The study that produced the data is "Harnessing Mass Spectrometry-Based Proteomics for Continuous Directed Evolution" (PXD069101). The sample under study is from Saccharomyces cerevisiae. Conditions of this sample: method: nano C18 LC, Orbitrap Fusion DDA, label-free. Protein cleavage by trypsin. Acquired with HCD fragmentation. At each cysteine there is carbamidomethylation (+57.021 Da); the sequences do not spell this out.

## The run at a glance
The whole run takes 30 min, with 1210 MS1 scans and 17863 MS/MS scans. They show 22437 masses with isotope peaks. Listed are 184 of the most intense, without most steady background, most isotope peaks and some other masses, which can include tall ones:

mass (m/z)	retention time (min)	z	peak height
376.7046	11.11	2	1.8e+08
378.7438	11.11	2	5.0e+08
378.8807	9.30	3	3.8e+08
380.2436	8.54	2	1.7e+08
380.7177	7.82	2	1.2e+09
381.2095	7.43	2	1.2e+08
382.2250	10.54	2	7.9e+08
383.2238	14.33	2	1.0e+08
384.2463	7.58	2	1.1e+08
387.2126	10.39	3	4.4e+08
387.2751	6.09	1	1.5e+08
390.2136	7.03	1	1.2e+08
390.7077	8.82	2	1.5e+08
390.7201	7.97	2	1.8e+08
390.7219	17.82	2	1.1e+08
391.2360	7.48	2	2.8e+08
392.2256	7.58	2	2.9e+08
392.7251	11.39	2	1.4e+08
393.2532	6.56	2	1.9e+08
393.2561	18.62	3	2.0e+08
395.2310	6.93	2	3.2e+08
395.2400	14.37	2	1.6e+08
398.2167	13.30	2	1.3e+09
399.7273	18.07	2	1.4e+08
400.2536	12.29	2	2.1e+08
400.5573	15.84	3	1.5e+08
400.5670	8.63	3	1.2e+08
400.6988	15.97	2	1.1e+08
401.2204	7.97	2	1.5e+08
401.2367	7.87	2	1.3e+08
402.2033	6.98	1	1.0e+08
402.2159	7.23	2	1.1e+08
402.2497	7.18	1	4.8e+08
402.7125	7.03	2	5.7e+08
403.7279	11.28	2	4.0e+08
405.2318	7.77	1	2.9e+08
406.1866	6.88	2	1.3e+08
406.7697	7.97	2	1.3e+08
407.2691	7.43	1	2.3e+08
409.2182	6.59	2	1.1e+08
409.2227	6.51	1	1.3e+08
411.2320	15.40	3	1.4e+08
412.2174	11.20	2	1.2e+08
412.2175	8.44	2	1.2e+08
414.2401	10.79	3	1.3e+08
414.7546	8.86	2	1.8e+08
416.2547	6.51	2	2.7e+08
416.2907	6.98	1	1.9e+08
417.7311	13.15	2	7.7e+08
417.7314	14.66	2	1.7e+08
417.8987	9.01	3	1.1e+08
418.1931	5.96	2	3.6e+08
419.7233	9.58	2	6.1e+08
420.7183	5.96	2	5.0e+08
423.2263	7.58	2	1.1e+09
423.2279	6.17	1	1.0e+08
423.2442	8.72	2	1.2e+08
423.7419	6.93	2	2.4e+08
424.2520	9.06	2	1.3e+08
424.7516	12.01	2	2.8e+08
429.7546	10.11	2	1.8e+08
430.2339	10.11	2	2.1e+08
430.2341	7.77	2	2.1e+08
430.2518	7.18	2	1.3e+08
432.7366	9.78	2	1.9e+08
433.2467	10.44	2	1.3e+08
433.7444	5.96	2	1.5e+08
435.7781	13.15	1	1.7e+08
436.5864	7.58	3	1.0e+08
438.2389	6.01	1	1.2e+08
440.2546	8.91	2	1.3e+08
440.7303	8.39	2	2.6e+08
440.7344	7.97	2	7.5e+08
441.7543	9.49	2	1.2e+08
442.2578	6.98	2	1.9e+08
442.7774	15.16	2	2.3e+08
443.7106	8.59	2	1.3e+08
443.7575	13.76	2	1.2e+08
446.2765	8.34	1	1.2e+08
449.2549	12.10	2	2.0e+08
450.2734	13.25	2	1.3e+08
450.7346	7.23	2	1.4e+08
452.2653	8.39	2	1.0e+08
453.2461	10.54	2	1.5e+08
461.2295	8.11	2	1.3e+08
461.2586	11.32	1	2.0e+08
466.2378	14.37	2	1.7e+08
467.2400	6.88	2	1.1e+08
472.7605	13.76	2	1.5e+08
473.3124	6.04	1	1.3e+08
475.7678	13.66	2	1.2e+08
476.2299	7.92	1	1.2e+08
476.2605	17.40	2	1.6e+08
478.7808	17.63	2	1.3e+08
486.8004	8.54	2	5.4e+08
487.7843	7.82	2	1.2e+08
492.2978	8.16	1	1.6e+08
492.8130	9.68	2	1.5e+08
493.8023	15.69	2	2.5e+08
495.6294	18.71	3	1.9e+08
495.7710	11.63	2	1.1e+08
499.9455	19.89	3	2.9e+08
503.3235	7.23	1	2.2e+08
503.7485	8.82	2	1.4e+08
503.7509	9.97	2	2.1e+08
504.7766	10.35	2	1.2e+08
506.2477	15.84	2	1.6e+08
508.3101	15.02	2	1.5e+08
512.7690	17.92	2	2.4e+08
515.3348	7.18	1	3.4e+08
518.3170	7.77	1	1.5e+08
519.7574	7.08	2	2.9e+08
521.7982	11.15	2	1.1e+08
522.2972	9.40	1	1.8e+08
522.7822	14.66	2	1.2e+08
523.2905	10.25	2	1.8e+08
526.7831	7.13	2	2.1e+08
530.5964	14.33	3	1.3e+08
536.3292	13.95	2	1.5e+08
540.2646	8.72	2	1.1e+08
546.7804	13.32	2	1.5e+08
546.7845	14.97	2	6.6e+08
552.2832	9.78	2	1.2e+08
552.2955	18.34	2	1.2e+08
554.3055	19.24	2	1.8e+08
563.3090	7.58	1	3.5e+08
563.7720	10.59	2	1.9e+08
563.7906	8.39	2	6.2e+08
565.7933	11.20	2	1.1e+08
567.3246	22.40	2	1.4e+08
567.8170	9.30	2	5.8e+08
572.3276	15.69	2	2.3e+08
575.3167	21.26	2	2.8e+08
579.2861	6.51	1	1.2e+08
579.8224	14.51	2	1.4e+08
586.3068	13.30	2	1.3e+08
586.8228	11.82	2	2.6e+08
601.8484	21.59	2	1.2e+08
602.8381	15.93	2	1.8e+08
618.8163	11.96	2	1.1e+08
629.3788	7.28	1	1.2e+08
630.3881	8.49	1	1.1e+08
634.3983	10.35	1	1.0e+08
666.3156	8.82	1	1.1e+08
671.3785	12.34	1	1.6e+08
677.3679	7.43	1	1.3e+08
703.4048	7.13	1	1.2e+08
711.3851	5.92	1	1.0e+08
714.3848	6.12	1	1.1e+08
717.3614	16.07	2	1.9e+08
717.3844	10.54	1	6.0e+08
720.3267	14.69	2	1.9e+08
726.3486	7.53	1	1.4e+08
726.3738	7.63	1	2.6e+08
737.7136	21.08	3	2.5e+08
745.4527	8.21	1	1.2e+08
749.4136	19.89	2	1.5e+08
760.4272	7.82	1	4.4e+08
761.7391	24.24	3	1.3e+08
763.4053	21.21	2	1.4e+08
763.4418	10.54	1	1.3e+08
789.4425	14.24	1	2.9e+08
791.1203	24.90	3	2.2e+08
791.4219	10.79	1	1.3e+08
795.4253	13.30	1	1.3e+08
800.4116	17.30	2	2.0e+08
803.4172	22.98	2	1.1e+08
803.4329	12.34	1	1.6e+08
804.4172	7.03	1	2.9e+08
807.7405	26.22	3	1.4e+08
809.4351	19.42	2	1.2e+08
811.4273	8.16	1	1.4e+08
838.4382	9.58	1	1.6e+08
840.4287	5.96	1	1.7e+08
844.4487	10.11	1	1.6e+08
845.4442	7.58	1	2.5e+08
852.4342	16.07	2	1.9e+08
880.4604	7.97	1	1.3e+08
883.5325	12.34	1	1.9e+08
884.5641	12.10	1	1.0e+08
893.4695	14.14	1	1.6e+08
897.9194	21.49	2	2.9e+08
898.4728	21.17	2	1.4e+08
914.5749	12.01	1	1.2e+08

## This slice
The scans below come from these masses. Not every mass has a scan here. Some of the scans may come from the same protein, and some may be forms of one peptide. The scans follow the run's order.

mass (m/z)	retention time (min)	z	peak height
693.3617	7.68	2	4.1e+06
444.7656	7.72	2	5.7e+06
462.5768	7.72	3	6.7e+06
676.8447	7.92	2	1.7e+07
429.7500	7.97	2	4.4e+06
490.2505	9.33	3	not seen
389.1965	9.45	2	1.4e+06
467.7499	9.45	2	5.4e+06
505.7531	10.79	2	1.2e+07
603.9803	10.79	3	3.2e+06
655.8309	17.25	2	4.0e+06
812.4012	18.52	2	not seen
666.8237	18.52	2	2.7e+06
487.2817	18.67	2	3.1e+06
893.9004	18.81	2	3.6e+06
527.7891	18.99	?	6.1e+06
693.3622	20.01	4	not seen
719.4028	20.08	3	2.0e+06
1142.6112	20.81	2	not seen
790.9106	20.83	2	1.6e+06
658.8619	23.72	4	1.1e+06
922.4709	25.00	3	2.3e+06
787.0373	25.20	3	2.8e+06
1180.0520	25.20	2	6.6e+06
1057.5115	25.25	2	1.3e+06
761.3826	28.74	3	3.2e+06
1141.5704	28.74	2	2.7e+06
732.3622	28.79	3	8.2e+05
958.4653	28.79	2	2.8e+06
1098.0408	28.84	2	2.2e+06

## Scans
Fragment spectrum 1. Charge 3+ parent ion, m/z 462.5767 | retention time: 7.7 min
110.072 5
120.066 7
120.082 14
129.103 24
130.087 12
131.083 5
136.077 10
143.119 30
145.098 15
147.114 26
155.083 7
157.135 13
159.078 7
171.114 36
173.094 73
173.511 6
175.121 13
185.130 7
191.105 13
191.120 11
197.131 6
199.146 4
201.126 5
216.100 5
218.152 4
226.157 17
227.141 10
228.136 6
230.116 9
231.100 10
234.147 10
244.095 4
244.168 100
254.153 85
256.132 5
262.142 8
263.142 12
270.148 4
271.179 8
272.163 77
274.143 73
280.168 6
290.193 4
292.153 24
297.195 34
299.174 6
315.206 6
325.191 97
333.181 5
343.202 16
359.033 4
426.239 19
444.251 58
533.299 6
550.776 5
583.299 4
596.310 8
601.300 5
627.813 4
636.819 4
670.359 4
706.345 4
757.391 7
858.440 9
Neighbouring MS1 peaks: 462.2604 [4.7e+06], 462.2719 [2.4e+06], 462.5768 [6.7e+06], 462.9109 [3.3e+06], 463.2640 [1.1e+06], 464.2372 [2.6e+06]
Assignment: IATNQTSHSLADK
Match probability: 0.90
Other contenders: n/a
Fragment assignments: y1 (147.11), y2 (262.14), y3 (333.18), y5 (533.30), y6 (670.36), y7 (757.39), y8 (858.44), y10++ (550.78), y11++ (601.30), y12++ (636.82), b2 (185.13), y1-H2O (129.10), y1-NH3 (130.09), y12-H2O++ (627.81), a2 (157.14), H immonium (110.07)

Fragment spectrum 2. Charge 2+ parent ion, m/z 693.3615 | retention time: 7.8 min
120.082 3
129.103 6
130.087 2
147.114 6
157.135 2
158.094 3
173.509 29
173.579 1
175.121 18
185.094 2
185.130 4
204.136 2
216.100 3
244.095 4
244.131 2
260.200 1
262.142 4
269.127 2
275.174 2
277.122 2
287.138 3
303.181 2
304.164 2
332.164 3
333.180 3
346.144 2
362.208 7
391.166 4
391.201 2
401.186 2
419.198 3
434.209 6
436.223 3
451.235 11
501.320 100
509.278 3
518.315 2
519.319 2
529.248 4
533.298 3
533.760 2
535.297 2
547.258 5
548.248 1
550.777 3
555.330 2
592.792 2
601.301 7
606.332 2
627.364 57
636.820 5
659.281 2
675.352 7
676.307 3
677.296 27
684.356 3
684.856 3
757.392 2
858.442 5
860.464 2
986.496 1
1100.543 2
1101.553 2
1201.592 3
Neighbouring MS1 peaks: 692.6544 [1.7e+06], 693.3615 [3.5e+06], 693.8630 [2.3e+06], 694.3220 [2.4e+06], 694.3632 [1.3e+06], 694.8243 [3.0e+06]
Same neutral mass as scan 1, in a different charge state and at about the same time. Recurring here: scan 1's y2, y3, y5, y7, y8, y10++, y11++ and y12++.
Assignment: IATNQTSHSLADK
Match probability: 0.90
Other contenders: n/a
Fragment assignments: y1 (147.11), y2 (262.14), y3 (333.18), y5 (533.30), y7 (757.39), y8 (858.44), y9 (986.50), y10 (1100.54), y10++ (550.78), y11 (1201.59), y11++ (601.30), y12++ (636.82), b2 (185.13), y1-H2O (129.10), y1-NH3 (130.09), y2-H2O (244.13), y11-NH3++ (592.79), a2 (157.14), prec-H2O++ (684.36), prec-H2O++ 13C (684.86), y10 13C (1101.55)

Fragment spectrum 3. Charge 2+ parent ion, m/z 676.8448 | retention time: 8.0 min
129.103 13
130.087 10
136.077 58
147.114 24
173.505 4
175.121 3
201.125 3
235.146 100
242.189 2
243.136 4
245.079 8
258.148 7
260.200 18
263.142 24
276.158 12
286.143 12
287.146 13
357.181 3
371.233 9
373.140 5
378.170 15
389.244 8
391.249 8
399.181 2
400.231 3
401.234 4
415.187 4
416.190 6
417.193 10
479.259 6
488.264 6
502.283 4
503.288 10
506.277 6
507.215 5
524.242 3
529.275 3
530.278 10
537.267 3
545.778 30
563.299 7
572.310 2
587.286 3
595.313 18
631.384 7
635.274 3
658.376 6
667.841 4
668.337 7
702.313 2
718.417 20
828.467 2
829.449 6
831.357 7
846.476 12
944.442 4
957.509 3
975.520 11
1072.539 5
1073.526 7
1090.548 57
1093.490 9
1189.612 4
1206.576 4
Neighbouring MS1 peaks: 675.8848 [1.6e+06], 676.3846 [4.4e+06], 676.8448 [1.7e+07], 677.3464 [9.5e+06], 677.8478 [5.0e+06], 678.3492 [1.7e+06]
Assignment: YVDEQSKNELK
Match probability: 0.99
Other contenders: n/a
Fragment assignments: y1 (147.11), y2 (260.20), y3 (389.24), y4 (503.29), y5 (631.38), y6 (718.42), y7 (846.48), y8 (975.52), y8++ (488.26), y9 (1090.55), y9++ (545.78), y10 (1189.61), y10++ (595.31), b2 (263.14), b3 (378.17), b4 (507.22), b5 (635.27), b9 (1093.49), b10 (1206.58), y1-H2O (129.10), y1-NH3 (130.09), y2-H2O (242.19), y3-H2O (371.23), y7-H2O (828.47), y7-NH3 (829.45), y8-H2O (957.51), y8-H2O++ (479.26), y9-H2O (1072.54), y9-NH3 (1073.53), y9-NH3++ (537.27), b7-NH3++ (417.19), a2 (235.15), prec-H2O++ (667.84), prec-NH3++ (668.34), int(EL) (243.14), int(DE) (245.08), int(NEL) (357.18), int(DEQ) (373.14), Y immonium (136.08)

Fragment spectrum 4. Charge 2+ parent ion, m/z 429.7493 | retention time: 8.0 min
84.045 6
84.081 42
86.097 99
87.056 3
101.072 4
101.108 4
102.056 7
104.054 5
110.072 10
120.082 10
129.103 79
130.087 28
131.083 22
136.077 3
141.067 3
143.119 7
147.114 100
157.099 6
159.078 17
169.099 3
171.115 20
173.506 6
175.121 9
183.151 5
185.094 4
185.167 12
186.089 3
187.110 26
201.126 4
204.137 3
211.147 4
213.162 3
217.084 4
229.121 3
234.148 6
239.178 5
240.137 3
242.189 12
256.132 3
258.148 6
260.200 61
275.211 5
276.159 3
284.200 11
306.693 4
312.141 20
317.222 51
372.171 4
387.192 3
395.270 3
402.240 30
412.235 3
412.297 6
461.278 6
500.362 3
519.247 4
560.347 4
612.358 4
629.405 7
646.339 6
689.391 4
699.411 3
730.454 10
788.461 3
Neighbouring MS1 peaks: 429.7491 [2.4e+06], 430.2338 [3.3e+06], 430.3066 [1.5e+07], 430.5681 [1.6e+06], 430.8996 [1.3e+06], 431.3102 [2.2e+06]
Assignment: LVAYHQK
Match probability: 0.35
Other contenders: n/a
Fragment assignments: y1 (147.11), y3 (412.24), y5 (646.34), b2 (213.16), b3 (284.20), y1-H2O (129.10), y1-NH3 (130.09), y2-NH3 (258.15), a2 (185.17), int(AYH) (372.17), Q-NH3 immonium (84.05), K-NH3 immonium (84.08), L/I immonium (86.10), Q immonium (101.07), K immonium (101.11), H immonium (110.07), Y immonium (136.08)

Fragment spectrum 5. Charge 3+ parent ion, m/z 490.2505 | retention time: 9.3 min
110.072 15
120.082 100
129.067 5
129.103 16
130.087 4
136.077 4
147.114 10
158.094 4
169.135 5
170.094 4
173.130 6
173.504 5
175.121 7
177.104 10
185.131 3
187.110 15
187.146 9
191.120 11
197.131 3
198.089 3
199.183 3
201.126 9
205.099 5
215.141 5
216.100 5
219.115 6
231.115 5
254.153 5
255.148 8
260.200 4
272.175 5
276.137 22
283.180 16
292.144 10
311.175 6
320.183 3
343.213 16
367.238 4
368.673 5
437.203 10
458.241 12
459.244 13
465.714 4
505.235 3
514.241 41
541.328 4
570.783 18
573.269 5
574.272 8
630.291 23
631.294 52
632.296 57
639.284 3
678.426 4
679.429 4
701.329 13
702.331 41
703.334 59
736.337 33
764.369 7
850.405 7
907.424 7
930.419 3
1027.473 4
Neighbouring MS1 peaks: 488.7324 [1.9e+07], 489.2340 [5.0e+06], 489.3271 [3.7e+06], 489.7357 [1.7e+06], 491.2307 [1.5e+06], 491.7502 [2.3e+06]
Assignment: GGTILPGHPTCGSSK
Match probability: 0.99
Other contenders: n/a
Fragment assignments: y1 (147.11), y6 (639.28), y7 (736.34), y7++ (368.67), y8++ (437.20), y9 (930.42), y9++ (465.71), y10 (1027.47), y10++ (514.24), y11++ (570.78), b3 (216.10), y1-H2O (129.10), y1-NH3 (130.09), y10-H2O++ (505.24), b3-H2O (198.09), b4-H2O (311.18), int(PGH) (292.14), H immonium (110.07)

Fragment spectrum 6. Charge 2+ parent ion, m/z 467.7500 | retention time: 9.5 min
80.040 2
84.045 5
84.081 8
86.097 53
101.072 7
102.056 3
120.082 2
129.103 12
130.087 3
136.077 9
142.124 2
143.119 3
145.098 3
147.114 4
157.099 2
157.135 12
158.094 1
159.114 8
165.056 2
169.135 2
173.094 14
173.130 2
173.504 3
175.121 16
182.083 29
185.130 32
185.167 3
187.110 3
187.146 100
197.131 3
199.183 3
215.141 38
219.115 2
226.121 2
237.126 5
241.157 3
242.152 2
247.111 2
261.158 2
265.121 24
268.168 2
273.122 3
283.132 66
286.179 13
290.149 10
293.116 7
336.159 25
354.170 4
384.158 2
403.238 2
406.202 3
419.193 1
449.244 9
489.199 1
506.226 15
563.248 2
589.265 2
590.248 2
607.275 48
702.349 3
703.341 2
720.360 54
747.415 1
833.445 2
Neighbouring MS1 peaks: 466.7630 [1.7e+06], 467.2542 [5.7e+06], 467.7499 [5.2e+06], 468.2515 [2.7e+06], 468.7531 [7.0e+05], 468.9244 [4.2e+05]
Assignment: TLITSEDR
Match probability: 0.99
Other contenders: n/a
Fragment assignments: y1 (175.12), y2 (290.15), y3 (419.19), y4 (506.23), y5 (607.28), y6 (720.36), y7 (833.45), b2 (215.14), y1-NH3 (158.09), y2-NH3 (273.12), y4-NH3 (489.20), y5-H2O (589.27), y5-NH3 (590.25), y6-H2O (702.35), b2-H2O (197.13), a2 (187.15), E-H2O immonium (84.05), L/I immonium (86.10), E immonium (102.06)

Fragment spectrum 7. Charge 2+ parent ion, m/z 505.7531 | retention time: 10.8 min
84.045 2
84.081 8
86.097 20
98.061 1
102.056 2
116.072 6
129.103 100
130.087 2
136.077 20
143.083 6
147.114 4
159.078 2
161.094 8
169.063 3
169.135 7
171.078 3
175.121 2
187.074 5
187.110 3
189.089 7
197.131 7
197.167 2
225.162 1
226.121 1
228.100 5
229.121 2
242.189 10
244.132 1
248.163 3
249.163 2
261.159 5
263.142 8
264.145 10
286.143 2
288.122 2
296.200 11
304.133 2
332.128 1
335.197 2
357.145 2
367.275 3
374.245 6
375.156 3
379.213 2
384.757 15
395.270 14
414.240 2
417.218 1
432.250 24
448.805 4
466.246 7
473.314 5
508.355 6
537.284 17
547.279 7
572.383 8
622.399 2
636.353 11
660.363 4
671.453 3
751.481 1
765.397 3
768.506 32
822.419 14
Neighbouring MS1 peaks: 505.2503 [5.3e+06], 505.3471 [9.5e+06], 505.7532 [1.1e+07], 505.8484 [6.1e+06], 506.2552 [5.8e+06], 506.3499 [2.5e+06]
Assignment: STGEVASFGR
Match probability: 0.99
Other contenders: n/a
Fragment assignments: y1 (175.12), y3 (379.21), y4 (466.25), y5 (537.28), y6 (636.35), y7 (765.40), y8 (822.42), b2 (189.09), b4 (375.16), b2-H2O (171.08), b3-H2O (228.10), b4-H2O (357.15), a2 (161.09), E-H2O immonium (84.05), E immonium (102.06)

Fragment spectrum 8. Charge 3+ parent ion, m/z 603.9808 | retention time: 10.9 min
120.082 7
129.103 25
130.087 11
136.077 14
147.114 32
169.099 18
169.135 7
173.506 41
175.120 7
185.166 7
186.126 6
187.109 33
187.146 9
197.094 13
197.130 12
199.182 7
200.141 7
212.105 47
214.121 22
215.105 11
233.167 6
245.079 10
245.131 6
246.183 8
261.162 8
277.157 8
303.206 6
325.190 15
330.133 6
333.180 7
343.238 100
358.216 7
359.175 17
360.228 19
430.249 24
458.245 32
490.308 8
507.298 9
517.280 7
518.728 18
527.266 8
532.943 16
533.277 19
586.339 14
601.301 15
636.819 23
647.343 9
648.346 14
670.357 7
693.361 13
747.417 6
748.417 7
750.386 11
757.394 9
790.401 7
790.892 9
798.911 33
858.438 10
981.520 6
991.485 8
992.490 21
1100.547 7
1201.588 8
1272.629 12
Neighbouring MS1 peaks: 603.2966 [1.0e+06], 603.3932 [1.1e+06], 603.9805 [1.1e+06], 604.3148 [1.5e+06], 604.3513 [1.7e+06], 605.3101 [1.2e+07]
Against scan 2, the neutral mass is about 424.21 Da heavier. Recurring here: scan 2's y1, y3, y7, y8, y10, y11, y11++ and y12++.
Assignment: VNPNIATNQTSHSLADK
Match probability: 0.99
Other contenders: n/a
Fragment assignments: y1 (147.11), y3 (333.18), y6 (670.36), y7 (757.39), y8 (858.44), y10 (1100.55), y11 (1201.59), y11++ (601.30), y12 (1272.63), y12++ (636.82), y13++ (693.36), y14++ (750.39), y15++ (798.91), y15+++ (532.94), b2 (214.12), y1-H2O (129.10), y1-NH3 (130.09), y15-NH3++ (790.40), b2-NH3 (197.09), a2 (186.13), int(PNI) (325.19), y15+++ 13C (533.28)

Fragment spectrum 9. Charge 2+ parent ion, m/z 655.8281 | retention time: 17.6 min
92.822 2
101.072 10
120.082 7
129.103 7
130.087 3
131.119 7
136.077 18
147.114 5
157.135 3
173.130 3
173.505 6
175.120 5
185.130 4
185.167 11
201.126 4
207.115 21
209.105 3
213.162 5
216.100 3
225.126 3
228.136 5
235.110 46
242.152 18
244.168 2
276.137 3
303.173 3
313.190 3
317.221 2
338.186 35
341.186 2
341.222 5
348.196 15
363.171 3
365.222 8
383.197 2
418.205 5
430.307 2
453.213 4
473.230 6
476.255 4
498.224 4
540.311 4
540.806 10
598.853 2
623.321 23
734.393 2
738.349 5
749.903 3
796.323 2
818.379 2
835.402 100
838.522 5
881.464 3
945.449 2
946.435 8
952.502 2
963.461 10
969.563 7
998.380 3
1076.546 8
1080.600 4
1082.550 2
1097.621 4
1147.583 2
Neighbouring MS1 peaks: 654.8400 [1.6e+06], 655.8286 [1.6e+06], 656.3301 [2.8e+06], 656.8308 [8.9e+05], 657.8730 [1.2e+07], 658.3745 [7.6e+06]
Assignment: YALQPDGLDYR
Match probability: 0.99
Other contenders: n/a
Fragment assignments: y1 (175.12), y2 (338.19), y3 (453.21), y5 (623.32), y6 (738.35), y7 (835.40), y7++ (418.21), y8 (963.46), y9 (1076.55), y10 (1147.58), b2 (235.11), b3 (348.20), b4 (476.26), y7-NH3 (818.38), y8-H2O (945.45), y8-NH3 (946.44), y8-H2O++ (473.23), a2 (207.12), int(AL-CO) (157.14), int(AL) (185.13), int(LQ) (242.15), int(ALQ) (313.19), int(PDGL) (383.20), int(PDGLD) (498.22), Q immonium (101.07), Y immonium (136.08)

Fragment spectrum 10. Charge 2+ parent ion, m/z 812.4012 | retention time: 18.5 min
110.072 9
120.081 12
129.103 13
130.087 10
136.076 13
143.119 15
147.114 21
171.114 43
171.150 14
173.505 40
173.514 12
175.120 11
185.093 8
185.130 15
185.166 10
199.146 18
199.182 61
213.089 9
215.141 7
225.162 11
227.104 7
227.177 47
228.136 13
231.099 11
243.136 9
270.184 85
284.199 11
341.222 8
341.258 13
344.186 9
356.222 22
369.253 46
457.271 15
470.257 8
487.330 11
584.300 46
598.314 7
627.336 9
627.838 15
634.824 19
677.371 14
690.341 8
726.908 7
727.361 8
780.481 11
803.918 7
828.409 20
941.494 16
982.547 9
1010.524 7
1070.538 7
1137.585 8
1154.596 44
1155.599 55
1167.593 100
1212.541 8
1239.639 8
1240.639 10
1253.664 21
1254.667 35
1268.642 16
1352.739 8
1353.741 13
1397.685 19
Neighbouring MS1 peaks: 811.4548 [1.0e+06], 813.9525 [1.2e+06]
Assignment: ALGGLGSGFANNASEMK
Match probability: 0.40
Other contenders: n/a
Fragment assignments: y1 (147.11), y12 (1212.54), b2 (185.13), y1-H2O (129.10), y1-NH3 (130.09), F immonium (120.08)

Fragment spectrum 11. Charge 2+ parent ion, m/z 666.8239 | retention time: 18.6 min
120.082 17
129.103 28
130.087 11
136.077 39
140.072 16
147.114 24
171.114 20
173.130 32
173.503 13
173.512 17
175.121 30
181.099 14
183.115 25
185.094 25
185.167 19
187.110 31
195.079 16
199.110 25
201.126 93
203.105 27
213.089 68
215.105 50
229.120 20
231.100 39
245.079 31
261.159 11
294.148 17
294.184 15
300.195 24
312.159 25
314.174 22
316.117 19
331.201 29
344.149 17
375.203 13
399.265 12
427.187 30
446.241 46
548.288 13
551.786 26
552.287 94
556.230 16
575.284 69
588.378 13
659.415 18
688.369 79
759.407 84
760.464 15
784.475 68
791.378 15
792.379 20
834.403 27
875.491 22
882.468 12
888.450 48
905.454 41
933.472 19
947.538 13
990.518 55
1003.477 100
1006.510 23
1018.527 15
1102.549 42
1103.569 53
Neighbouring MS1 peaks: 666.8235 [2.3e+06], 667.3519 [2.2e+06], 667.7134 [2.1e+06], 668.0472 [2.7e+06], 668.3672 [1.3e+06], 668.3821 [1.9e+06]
Assignment: ETVDEALEAAER
Match probability: 0.99
Other contenders: n/a
Fragment assignments: y1 (175.12), y3 (375.20), y4 (446.24), y5 (575.28), y6 (688.37), y7 (759.41), y8 (888.45), y9 (1003.48), y10 (1102.55), b2 (231.10), b2-H2O (213.09), b3-H2O (312.16), b4-H2O (427.19), b5-H2O (556.23), a2 (203.11), int(EAL) (314.17), int(DEA) (316.12), int(VDE) (344.15)

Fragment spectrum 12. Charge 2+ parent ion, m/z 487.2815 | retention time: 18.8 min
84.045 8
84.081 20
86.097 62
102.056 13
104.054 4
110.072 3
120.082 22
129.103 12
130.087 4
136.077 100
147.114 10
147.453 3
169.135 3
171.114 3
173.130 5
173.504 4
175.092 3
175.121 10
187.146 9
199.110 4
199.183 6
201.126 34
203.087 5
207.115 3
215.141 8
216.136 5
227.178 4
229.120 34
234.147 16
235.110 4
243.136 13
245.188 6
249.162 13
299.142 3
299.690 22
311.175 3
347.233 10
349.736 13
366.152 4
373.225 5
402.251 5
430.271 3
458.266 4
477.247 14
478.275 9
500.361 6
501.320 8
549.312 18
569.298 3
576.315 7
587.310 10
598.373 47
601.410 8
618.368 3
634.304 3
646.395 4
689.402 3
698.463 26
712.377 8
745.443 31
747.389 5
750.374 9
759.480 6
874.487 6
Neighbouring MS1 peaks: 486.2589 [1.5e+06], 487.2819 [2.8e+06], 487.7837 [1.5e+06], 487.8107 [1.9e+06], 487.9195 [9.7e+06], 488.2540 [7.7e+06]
Assignment: VEFPVNIR
Match probability: 0.99
Other contenders: n/a
Fragment assignments: y1 (175.12), y3 (402.25), y4 (501.32), y5 (598.37), y5++ (299.69), y6 (745.44), y6++ (373.23), y7 (874.49), b2 (229.12), a2 (201.13), prec-H2O++ (478.28), int(PVN) (311.18), E-H2O immonium (84.05), L/I immonium (86.10), E immonium (102.06), F immonium (120.08)

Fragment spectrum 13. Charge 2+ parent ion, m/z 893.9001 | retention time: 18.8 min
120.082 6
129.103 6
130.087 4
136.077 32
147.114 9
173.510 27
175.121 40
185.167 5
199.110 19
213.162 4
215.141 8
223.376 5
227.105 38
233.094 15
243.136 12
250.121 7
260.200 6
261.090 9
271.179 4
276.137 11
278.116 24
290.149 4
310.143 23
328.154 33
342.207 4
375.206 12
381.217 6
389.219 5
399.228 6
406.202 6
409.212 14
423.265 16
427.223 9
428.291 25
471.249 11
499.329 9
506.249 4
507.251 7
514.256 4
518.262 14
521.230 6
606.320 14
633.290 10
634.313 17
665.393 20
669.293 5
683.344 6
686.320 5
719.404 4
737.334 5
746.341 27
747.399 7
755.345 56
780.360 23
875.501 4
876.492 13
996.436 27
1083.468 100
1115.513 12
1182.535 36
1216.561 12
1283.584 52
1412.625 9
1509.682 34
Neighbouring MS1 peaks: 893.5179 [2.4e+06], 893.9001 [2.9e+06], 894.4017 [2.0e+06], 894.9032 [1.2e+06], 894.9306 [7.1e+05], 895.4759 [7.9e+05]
Assignment: YNPETVSTDFDEVDR
Match probability: 0.99
Other contenders: n/a
Fragment assignments: y1 (175.12), y2 (290.15), y3 (389.22), y4 (518.26), y5 (633.29), y6 (780.36), y8 (996.44), y9 (1083.47), y10 (1182.54), y11 (1283.58), y12 (1412.63), y13 (1509.68), y13++ (755.35), b2 (278.12), y13-H2O++ (746.34), b2-NH3 (261.09), b6-H2O (686.32), a2 (250.12), int(PE-CO) (199.11), int(PE) (227.11), int(PET-H2O) (310.14), int(PET) (328.15), int(PETV) (427.22), int(PETVS) (514.26), F immonium (120.08), Y immonium (136.08)

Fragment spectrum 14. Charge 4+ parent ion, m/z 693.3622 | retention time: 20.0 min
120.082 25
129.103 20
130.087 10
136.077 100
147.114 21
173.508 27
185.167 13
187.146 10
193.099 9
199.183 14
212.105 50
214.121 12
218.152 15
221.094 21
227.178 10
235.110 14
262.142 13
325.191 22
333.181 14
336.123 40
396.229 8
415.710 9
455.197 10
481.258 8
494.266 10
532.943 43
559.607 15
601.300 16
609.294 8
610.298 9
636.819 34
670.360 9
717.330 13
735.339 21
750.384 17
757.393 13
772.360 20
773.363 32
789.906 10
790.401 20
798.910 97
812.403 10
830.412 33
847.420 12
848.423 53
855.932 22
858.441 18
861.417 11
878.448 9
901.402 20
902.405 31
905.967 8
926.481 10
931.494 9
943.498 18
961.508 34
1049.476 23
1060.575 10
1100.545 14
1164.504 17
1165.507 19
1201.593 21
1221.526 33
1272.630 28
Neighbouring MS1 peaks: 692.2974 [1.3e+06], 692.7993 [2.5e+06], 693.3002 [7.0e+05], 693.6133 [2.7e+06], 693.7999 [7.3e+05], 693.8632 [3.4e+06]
Relative to scan 8, this peptide measures about 960.50 Da heavier. Shared peaks include scan 8's y10, y11, y11++, y12, y12++, y14++, y15++ and y15+++.
Assignment: EDNKFTILVNPNIATNQTSHSLADK
Match probability: 0.99
Other contenders: n/a
Fragment assignments: y1 (147.11), y2 (262.14), y3 (333.18), y6 (670.36), y7 (757.39), y8 (858.44), y10 (1100.55), y11 (1201.59), y11++ (601.30), y12 (1272.63), y12++ (636.82), y14++ (750.38), y15++ (798.91), y15+++ (532.94), y16++ (855.93), b6 (735.34), b7 (848.42), b8 (961.51), b8++ (481.26), b9 (1060.58), y1-H2O (129.10), y1-NH3 (130.09), y15-H2O++ (789.91), y15-NH3++ (790.40), y16-NH3++ (847.42), b4-H2O++ (235.11), b6-H2O (717.33), b7-H2O (830.41), b7-H2O++ (415.71), b8-H2O (943.50), int(IL-CO) (199.18), int(NP) (212.11), int(VN) (214.12), int(IL) (227.18), int(PNI) (325.19), int(PNIA) (396.23), F immonium (120.08)

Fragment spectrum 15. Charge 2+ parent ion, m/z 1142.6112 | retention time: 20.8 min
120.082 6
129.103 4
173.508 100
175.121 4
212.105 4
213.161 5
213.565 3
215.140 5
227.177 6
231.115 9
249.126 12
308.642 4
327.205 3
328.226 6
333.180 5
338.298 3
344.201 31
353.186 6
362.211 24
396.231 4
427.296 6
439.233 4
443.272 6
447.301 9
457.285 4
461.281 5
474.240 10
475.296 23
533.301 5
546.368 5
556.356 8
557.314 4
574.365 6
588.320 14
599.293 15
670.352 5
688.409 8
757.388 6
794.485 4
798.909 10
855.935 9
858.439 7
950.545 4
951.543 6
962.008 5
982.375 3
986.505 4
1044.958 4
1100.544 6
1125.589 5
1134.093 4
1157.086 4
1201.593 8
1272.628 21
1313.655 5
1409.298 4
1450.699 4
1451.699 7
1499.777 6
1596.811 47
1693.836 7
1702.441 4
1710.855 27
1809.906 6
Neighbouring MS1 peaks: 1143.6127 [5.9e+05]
Against scan 8, the neutral mass is about 474.29 Da heavier. Recurring here: scan 8's y3, y6, y7, y8, y10, y11, y12 and y15++. Shifted by that mass: scan 8's b2 to 688.41 (b6 here).
Assignment: FTILVNPNIATNQTSHSLADK
Match probability: 0.99
Other contenders: n/a
Fragment assignments: y3 (333.18), y5 (533.30), y6 (670.35), y7 (757.39), y8 (858.44), y9 (986.51), y10 (1100.54), y11 (1201.59), y12 (1272.63), y15 (1596.81), y15++ (798.91), y16 (1710.86), y16++ (855.94), y18++ (962.01), b2 (249.13), b3 (362.21), b4 (475.30), b5 (574.37), b6 (688.41), y1-H2O (129.10), y16-NH3 (1693.84), b2-H2O (231.12), b3-H2O (344.20), b4-H2O (457.29), b5-H2O (556.36), a4 (447.30), a5 (546.37), prec-NH3++ (1134.09), int(NP) (212.11), int(LV) (213.16), int(TI) (215.14), int(IL) (227.18), int(LVN) (327.21), int(TIL) (328.23), int(PNIA) (396.23), int(TILV) (427.30), int(NPNI) (439.23), F immonium (120.08)

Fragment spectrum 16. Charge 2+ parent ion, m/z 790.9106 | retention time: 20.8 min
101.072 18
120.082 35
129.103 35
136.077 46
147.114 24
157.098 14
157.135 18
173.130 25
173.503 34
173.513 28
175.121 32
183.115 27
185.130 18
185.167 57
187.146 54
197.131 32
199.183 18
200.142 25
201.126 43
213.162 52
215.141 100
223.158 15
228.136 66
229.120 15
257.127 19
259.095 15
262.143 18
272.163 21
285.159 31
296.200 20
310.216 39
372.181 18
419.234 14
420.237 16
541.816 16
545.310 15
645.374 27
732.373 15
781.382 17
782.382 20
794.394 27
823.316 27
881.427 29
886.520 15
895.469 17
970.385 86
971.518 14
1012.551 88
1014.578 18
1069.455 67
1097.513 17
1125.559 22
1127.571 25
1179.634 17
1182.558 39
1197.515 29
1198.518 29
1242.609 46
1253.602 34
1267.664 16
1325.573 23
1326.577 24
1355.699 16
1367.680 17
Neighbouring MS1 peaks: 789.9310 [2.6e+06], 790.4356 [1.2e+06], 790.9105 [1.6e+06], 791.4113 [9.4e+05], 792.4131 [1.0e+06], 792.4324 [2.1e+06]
Assignment: LTLASDVSPDHPVVM
Match probability: 0.90
Other contenders: n/a
Fragment assignments: y7 (794.39), y8 (881.43), y11 (1182.56), y12 (1253.60), b2 (215.14), b2-H2O (197.13), b3-H2O (310.22), a2 (187.15)

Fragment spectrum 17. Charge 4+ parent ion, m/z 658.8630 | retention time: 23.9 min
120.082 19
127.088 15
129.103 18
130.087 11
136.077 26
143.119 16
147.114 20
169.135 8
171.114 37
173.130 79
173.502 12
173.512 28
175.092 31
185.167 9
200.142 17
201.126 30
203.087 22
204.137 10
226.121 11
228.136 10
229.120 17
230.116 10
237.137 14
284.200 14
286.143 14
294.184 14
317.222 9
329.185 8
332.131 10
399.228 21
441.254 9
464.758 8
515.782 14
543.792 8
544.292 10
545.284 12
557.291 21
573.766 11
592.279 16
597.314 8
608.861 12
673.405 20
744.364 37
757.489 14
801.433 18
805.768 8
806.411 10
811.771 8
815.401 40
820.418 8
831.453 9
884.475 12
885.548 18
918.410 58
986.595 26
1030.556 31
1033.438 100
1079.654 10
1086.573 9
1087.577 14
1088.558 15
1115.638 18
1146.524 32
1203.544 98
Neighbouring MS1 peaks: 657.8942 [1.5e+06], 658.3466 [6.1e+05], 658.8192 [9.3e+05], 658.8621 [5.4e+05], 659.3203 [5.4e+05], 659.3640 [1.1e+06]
Assignment: TVQVQHPQLPPITYPIHNQFFK
Match probability: 0.90
Other contenders: n/a
Fragment assignments: y1 (147.11), y2 (294.18), y3 (441.25), y6 (820.42), y8 (1030.56), y8++ (515.78), y9++ (597.31), y13++ (801.43), b2 (201.13), b3 (329.19), y1-H2O (129.10), y1-NH3 (130.09), a2 (173.13), F immonium (120.08), Y immonium (136.08)

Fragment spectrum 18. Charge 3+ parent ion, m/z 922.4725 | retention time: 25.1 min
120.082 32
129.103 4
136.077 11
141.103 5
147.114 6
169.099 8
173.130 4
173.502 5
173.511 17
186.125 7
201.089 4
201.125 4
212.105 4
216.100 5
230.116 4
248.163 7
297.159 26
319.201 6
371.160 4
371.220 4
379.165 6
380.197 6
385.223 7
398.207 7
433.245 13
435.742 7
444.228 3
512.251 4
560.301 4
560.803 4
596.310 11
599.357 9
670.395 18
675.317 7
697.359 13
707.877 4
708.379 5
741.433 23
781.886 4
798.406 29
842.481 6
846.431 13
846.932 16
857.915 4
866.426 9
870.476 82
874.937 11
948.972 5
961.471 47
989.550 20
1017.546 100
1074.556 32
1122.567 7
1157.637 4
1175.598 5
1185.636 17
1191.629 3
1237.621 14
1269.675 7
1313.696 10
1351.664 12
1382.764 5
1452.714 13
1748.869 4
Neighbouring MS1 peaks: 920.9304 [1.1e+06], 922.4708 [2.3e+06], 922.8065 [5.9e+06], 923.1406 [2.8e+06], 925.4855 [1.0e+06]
Assignment: RIDTLAAEFPAQTNYLYTTYNATK
Match probability: 0.99
Other contenders: n/a
Fragment assignments: y1 (147.11), y2 (248.16), y3 (319.20), y4 (433.25), y5 (596.31), y6 (697.36), y7 (798.41), y8 (961.47), y9 (1074.56), y10 (1237.62), y11 (1351.66), y12 (1452.71), y15 (1748.87), y15++ (874.94), b3 (385.22), b5 (599.36), b6 (670.40), b7 (741.43), b7++ (371.22), b8 (870.48), b8++ (435.74), b9 (1017.55), b11 (1185.64), b12 (1313.70), b13++ (707.88), b15++ (846.43), y1-H2O (129.10), y13-H2O++ (781.89), y15-NH3++ (866.43), a8 (842.48), a9 (989.55), a11 (1157.64), int(PA-CO) (141.10), int(PA) (169.10), int(AE) (201.09), int(QT-H2O) (212.11), int(TN) (216.10), int(QT) (230.12), int(PAQ) (297.16), int(TNY) (379.17), int(PAQT) (398.21), int(FPAQ) (444.23), int(PAQTN) (512.25), int(PAQTNY) (675.32), F immonium (120.08), Y immonium (136.08), b13++ 13C (708.38), b15++ 13C (846.93)

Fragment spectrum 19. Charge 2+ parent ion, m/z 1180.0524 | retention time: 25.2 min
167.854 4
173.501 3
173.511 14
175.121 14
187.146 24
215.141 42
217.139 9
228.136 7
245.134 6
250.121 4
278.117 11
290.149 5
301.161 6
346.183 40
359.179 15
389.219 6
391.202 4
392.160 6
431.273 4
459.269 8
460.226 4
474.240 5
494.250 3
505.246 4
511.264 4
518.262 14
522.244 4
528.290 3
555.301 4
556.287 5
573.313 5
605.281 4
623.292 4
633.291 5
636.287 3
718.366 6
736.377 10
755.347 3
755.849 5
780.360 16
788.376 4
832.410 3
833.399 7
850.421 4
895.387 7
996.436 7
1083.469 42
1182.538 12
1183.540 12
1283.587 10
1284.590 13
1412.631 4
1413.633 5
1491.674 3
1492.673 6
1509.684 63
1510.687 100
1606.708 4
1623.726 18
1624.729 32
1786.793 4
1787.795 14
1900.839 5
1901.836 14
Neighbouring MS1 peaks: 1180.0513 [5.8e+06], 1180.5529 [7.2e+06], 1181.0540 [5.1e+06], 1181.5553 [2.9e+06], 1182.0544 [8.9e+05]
Relative to scan 13, the neutral mass is about 572.30 Da heavier. Recurring here: that scan's y6, y8, y9, y10, y11, y12, y13 and y13++. Shifted by that mass: scan 13's b2 to 850.42 (b7 here).
Assignment: TIMINYNPETVSTDFDEVDR
Match probability: 0.99
Other contenders: n/a
Fragment assignments: y1 (175.12), y2 (290.15), y3 (389.22), y4 (518.26), y5 (633.29), y6 (780.36), y7 (895.39), y8 (996.44), y9 (1083.47), y10 (1182.54), y11 (1283.59), y12 (1412.63), y13 (1509.68), y13++ (755.35), y14 (1623.73), y15 (1786.79), y16 (1900.84), b2 (215.14), b3 (346.18), b4 (459.27), b5 (573.31), b6 (736.38), b7 (850.42), y13-H2O (1491.67), y14-NH3 (1606.71), b5-H2O (555.30), b5-NH3 (556.29), b6-H2O (718.37), b7-H2O (832.41), b7-NH3 (833.40), a2 (187.15), a4 (431.27), int(IM-CO) (217.14), int(IN) (228.14), int(IM) (245.13), int(NY-CO) (250.12), int(NY) (278.12), int(MIN) (359.18), int(INY) (391.20), int(NYN) (392.16), int(INYN) (505.25), int(MINY) (522.24), y13++ 13C (755.85), y10 13C (1183.54), y11 13C (1284.59), y12 13C (1413.63), y13 13C (1510.69), y14 13C (1624.73)

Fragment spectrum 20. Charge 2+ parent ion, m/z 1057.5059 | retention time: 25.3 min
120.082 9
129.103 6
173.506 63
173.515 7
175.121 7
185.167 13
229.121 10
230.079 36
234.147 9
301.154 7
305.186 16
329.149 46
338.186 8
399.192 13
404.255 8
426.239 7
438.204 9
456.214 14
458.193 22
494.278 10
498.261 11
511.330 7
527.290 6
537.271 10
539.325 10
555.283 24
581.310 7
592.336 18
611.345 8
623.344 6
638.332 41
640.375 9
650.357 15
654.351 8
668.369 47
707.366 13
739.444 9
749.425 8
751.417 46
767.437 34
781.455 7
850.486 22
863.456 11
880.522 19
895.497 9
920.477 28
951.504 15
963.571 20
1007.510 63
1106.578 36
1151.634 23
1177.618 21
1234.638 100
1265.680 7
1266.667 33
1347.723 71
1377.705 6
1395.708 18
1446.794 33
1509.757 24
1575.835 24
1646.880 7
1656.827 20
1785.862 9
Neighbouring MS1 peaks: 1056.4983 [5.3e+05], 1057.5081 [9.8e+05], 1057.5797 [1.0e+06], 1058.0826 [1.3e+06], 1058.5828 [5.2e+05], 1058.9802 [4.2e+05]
Assignment: NDVEFNEN[+0.9840]GMLVLGSGVYR
Match probability: 0.98
Other contenders: n/a
Fragment assignments: y1 (175.12), y2 (338.19), y4 (494.28), y5 (581.31), y6 (638.33), y7 (751.42), y8 (850.49), y9 (963.57), y11 (1151.63), y12 (1266.67), y13 (1395.71), y14 (1509.76), y15 (1656.83), y16 (1785.86), b2 (230.08), b3 (329.15), b4 (458.19), y13-H2O (1377.71), a3 (301.15), F immonium (120.08)

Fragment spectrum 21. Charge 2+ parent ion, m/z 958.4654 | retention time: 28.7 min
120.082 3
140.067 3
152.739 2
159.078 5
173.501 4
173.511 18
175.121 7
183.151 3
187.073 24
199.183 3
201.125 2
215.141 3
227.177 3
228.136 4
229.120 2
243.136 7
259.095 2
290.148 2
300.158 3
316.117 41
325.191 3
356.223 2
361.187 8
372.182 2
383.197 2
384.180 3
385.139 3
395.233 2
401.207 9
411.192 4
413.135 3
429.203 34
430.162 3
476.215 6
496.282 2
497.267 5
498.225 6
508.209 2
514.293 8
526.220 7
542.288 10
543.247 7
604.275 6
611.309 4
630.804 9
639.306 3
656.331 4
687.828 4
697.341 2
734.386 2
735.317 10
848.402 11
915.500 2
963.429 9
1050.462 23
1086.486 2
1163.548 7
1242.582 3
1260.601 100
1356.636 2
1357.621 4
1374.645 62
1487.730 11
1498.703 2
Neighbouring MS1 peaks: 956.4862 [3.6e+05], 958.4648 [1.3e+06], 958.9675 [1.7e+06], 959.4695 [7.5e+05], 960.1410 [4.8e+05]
Assignment: GEELINPISDLMQDADR
Match probability: 0.99
Other contenders: n/a
Fragment assignments: y1 (175.12), y2 (290.15), y3 (361.19), y4 (476.22), y5 (604.28), y6 (735.32), y7 (848.40), y8 (963.43), y9 (1050.46), y10 (1163.55), y11 (1260.60), y11++ (630.80), y12 (1374.65), y12++ (687.83), y13 (1487.73), b2 (187.07), b3 (316.12), b4 (429.20), b5 (542.29), b6 (656.33), y11-H2O (1242.58), y12-H2O (1356.64), y12-NH3 (1357.62), b4-H2O (411.19), b6-NH3 (639.31), a2 (159.08), a4 (401.21), a5 (514.29), int(LI-CO) (199.18), int(IS) (201.13), int(EL-CO) (215.14), int(LI) (227.18), int(IN) (228.14), int(DL) (229.12), int(EL) (243.14), int(EE) (259.10), int(INP) (325.19), int(ELI) (356.22), int(EEL) (372.18), int(QDAD) (430.16)

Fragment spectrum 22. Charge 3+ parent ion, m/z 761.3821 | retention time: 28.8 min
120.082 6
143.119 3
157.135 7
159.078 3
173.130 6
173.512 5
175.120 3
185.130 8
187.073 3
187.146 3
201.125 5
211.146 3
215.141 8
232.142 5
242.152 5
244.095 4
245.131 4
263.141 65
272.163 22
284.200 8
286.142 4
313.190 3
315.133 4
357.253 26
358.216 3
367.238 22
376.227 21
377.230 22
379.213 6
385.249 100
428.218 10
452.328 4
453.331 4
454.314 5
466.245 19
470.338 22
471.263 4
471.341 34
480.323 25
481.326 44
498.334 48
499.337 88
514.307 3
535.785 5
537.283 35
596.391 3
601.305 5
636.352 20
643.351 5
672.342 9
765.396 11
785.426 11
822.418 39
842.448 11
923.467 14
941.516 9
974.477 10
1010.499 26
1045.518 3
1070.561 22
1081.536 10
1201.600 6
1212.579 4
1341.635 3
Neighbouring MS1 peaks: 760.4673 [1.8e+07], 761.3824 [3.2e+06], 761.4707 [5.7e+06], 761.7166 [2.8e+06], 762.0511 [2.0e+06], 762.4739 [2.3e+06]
Against scan 7, the neutral mass is about 1271.63 Da heavier. The peaks in common include scan 7's y1, y3, y4, y5, y6, y7 and y8.
Assignment: LAGADPFLGVEMASTGEVASFGR
Match probability: 0.99
Other contenders: n/a
Fragment assignments: y1 (175.12), y2 (232.14), y3 (379.21), y4 (466.25), y5 (537.28), y6 (636.35), y7 (765.40), y8 (822.42), y9 (923.47), y10 (1010.50), y11 (1081.54), y12 (1212.58), b2 (185.13), b3 (242.15), b4 (313.19), b5 (428.22), b7 (672.34), b8 (785.43), b9 (842.45), b10 (941.52), b11 (1070.56), b12 (1201.60), a2 (157.14), int(GAD) (244.10), int(GVE) (286.14), int(AGAD) (315.13), int(PFL) (358.22), int(PFLGV) (514.31), int(PFLGVE) (643.35), F immonium (120.08)

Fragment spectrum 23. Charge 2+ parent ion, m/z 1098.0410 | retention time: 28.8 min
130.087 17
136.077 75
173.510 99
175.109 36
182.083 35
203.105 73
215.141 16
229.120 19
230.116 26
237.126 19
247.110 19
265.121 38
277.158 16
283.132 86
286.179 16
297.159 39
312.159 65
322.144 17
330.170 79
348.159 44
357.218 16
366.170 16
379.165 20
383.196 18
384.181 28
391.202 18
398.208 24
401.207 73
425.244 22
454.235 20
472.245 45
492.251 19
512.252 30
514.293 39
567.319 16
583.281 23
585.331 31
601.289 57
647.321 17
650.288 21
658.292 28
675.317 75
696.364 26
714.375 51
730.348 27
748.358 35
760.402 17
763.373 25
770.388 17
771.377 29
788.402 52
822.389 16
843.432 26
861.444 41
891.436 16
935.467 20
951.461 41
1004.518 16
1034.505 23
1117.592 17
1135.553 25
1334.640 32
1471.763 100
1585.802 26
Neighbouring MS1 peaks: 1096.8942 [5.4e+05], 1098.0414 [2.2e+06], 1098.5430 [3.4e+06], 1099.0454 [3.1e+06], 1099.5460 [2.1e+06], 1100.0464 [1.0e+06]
Assignment: IDTLAAEFPAQTNYLYTTY
Match probability: 0.99
Other contenders: n/a
Fragment assignments: y1 (182.08), y2 (283.13), y3 (384.18), y11 (1334.64), b2 (229.12), b3 (330.17), b5 (514.29), b6 (585.33), b7 (714.38), b8 (861.44), y2-H2O (265.12), y3-H2O (366.17), b3-H2O (312.16), b4-H2O (425.24), b6-H2O (567.32), b7-H2O (696.36), b8-H2O (843.43), int(TLA) (286.18), int(PAQ) (297.16), int(AEF) (348.16), int(TLAA) (357.22), int(TNY) (379.17), int(NYL) (391.20), int(PAQT) (398.21), int(DTLA) (401.21), int(TNYL) (492.25), int(PAQTN) (512.25), int(PAQTNY) (675.32), Y immonium (136.08)

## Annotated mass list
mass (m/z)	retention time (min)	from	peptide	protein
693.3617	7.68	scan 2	IATNQTSHSLADK	CPA2
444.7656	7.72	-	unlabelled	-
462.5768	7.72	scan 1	IATNQTSHSLADK	CPA2
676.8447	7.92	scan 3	YVDEQSKNELK	RPS16A
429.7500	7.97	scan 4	LVAYHQK (only a guess)	RPS16A, if the peptide is right
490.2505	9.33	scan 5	GGTILPGHPTCGSSK	ILV3
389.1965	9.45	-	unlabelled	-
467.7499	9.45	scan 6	TLITSEDR	CPA2
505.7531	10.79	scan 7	STGEVASFGR	CPA2
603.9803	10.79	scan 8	VNPNIATNQTSHSLADK	CPA2
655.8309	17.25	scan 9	YALQPDGLDYR	CPA2
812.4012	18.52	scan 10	ALGGLGSGFANNASEMK (only a guess)	CPA2, if the peptide is right
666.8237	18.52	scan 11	ETVDEALEAAER	CPA2
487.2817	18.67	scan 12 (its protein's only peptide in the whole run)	VEFPVNIR	AMS1 (rests on one peptide)
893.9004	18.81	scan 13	YNPETVSTDFDEVDR	CPA2
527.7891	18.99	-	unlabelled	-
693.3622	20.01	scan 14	EDNKFTILVNPNIATNQTSHSLADK	CPA2
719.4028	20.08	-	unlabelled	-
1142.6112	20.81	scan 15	FTILVNPNIATNQTSHSLADK	CPA2
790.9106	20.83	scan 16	LTLASDVSPDHPVVM	CPA2
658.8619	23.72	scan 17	TVQVQHPQLPPITYPIHNQFFK	YIL108W
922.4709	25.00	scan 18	RIDTLAAEFPAQTNYLYTTYNATK	CPA2
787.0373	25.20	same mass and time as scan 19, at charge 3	TIMINYNPETVSTDFDEVDR	CPA2
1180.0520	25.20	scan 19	TIMINYNPETVSTDFDEVDR	CPA2
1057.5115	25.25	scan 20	NDVEFNEN[+0.9840]GMLVLGSGVYR	CPA2
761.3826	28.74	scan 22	LAGADPFLGVEMASTGEVASFGR	CPA2
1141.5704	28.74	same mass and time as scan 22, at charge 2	LAGADPFLGVEMASTGEVASFGR	CPA2
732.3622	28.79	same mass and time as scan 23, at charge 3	IDTLAAEFPAQTNYLYTTY	CPA2
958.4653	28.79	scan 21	GEELINPISDLMQDADR	PNC1
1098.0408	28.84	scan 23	IDTLAAEFPAQTNYLYTTY	CPA2

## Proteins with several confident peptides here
- Scans 1, 2, 6, 7, 8, 9, 11, 13, 14, 15, 16, 18, 19, 20, 22 and 23: 15 peptides of Carbamoyl phosphate synthase arginine-specific large chain (CPA2, P03965). These scans cover residues 60-84, 143-150, 171-182, 304-314, 548-590, 615-634, 757-771 and 922-944 of its 1118 residues. Scan 10 may belong here too.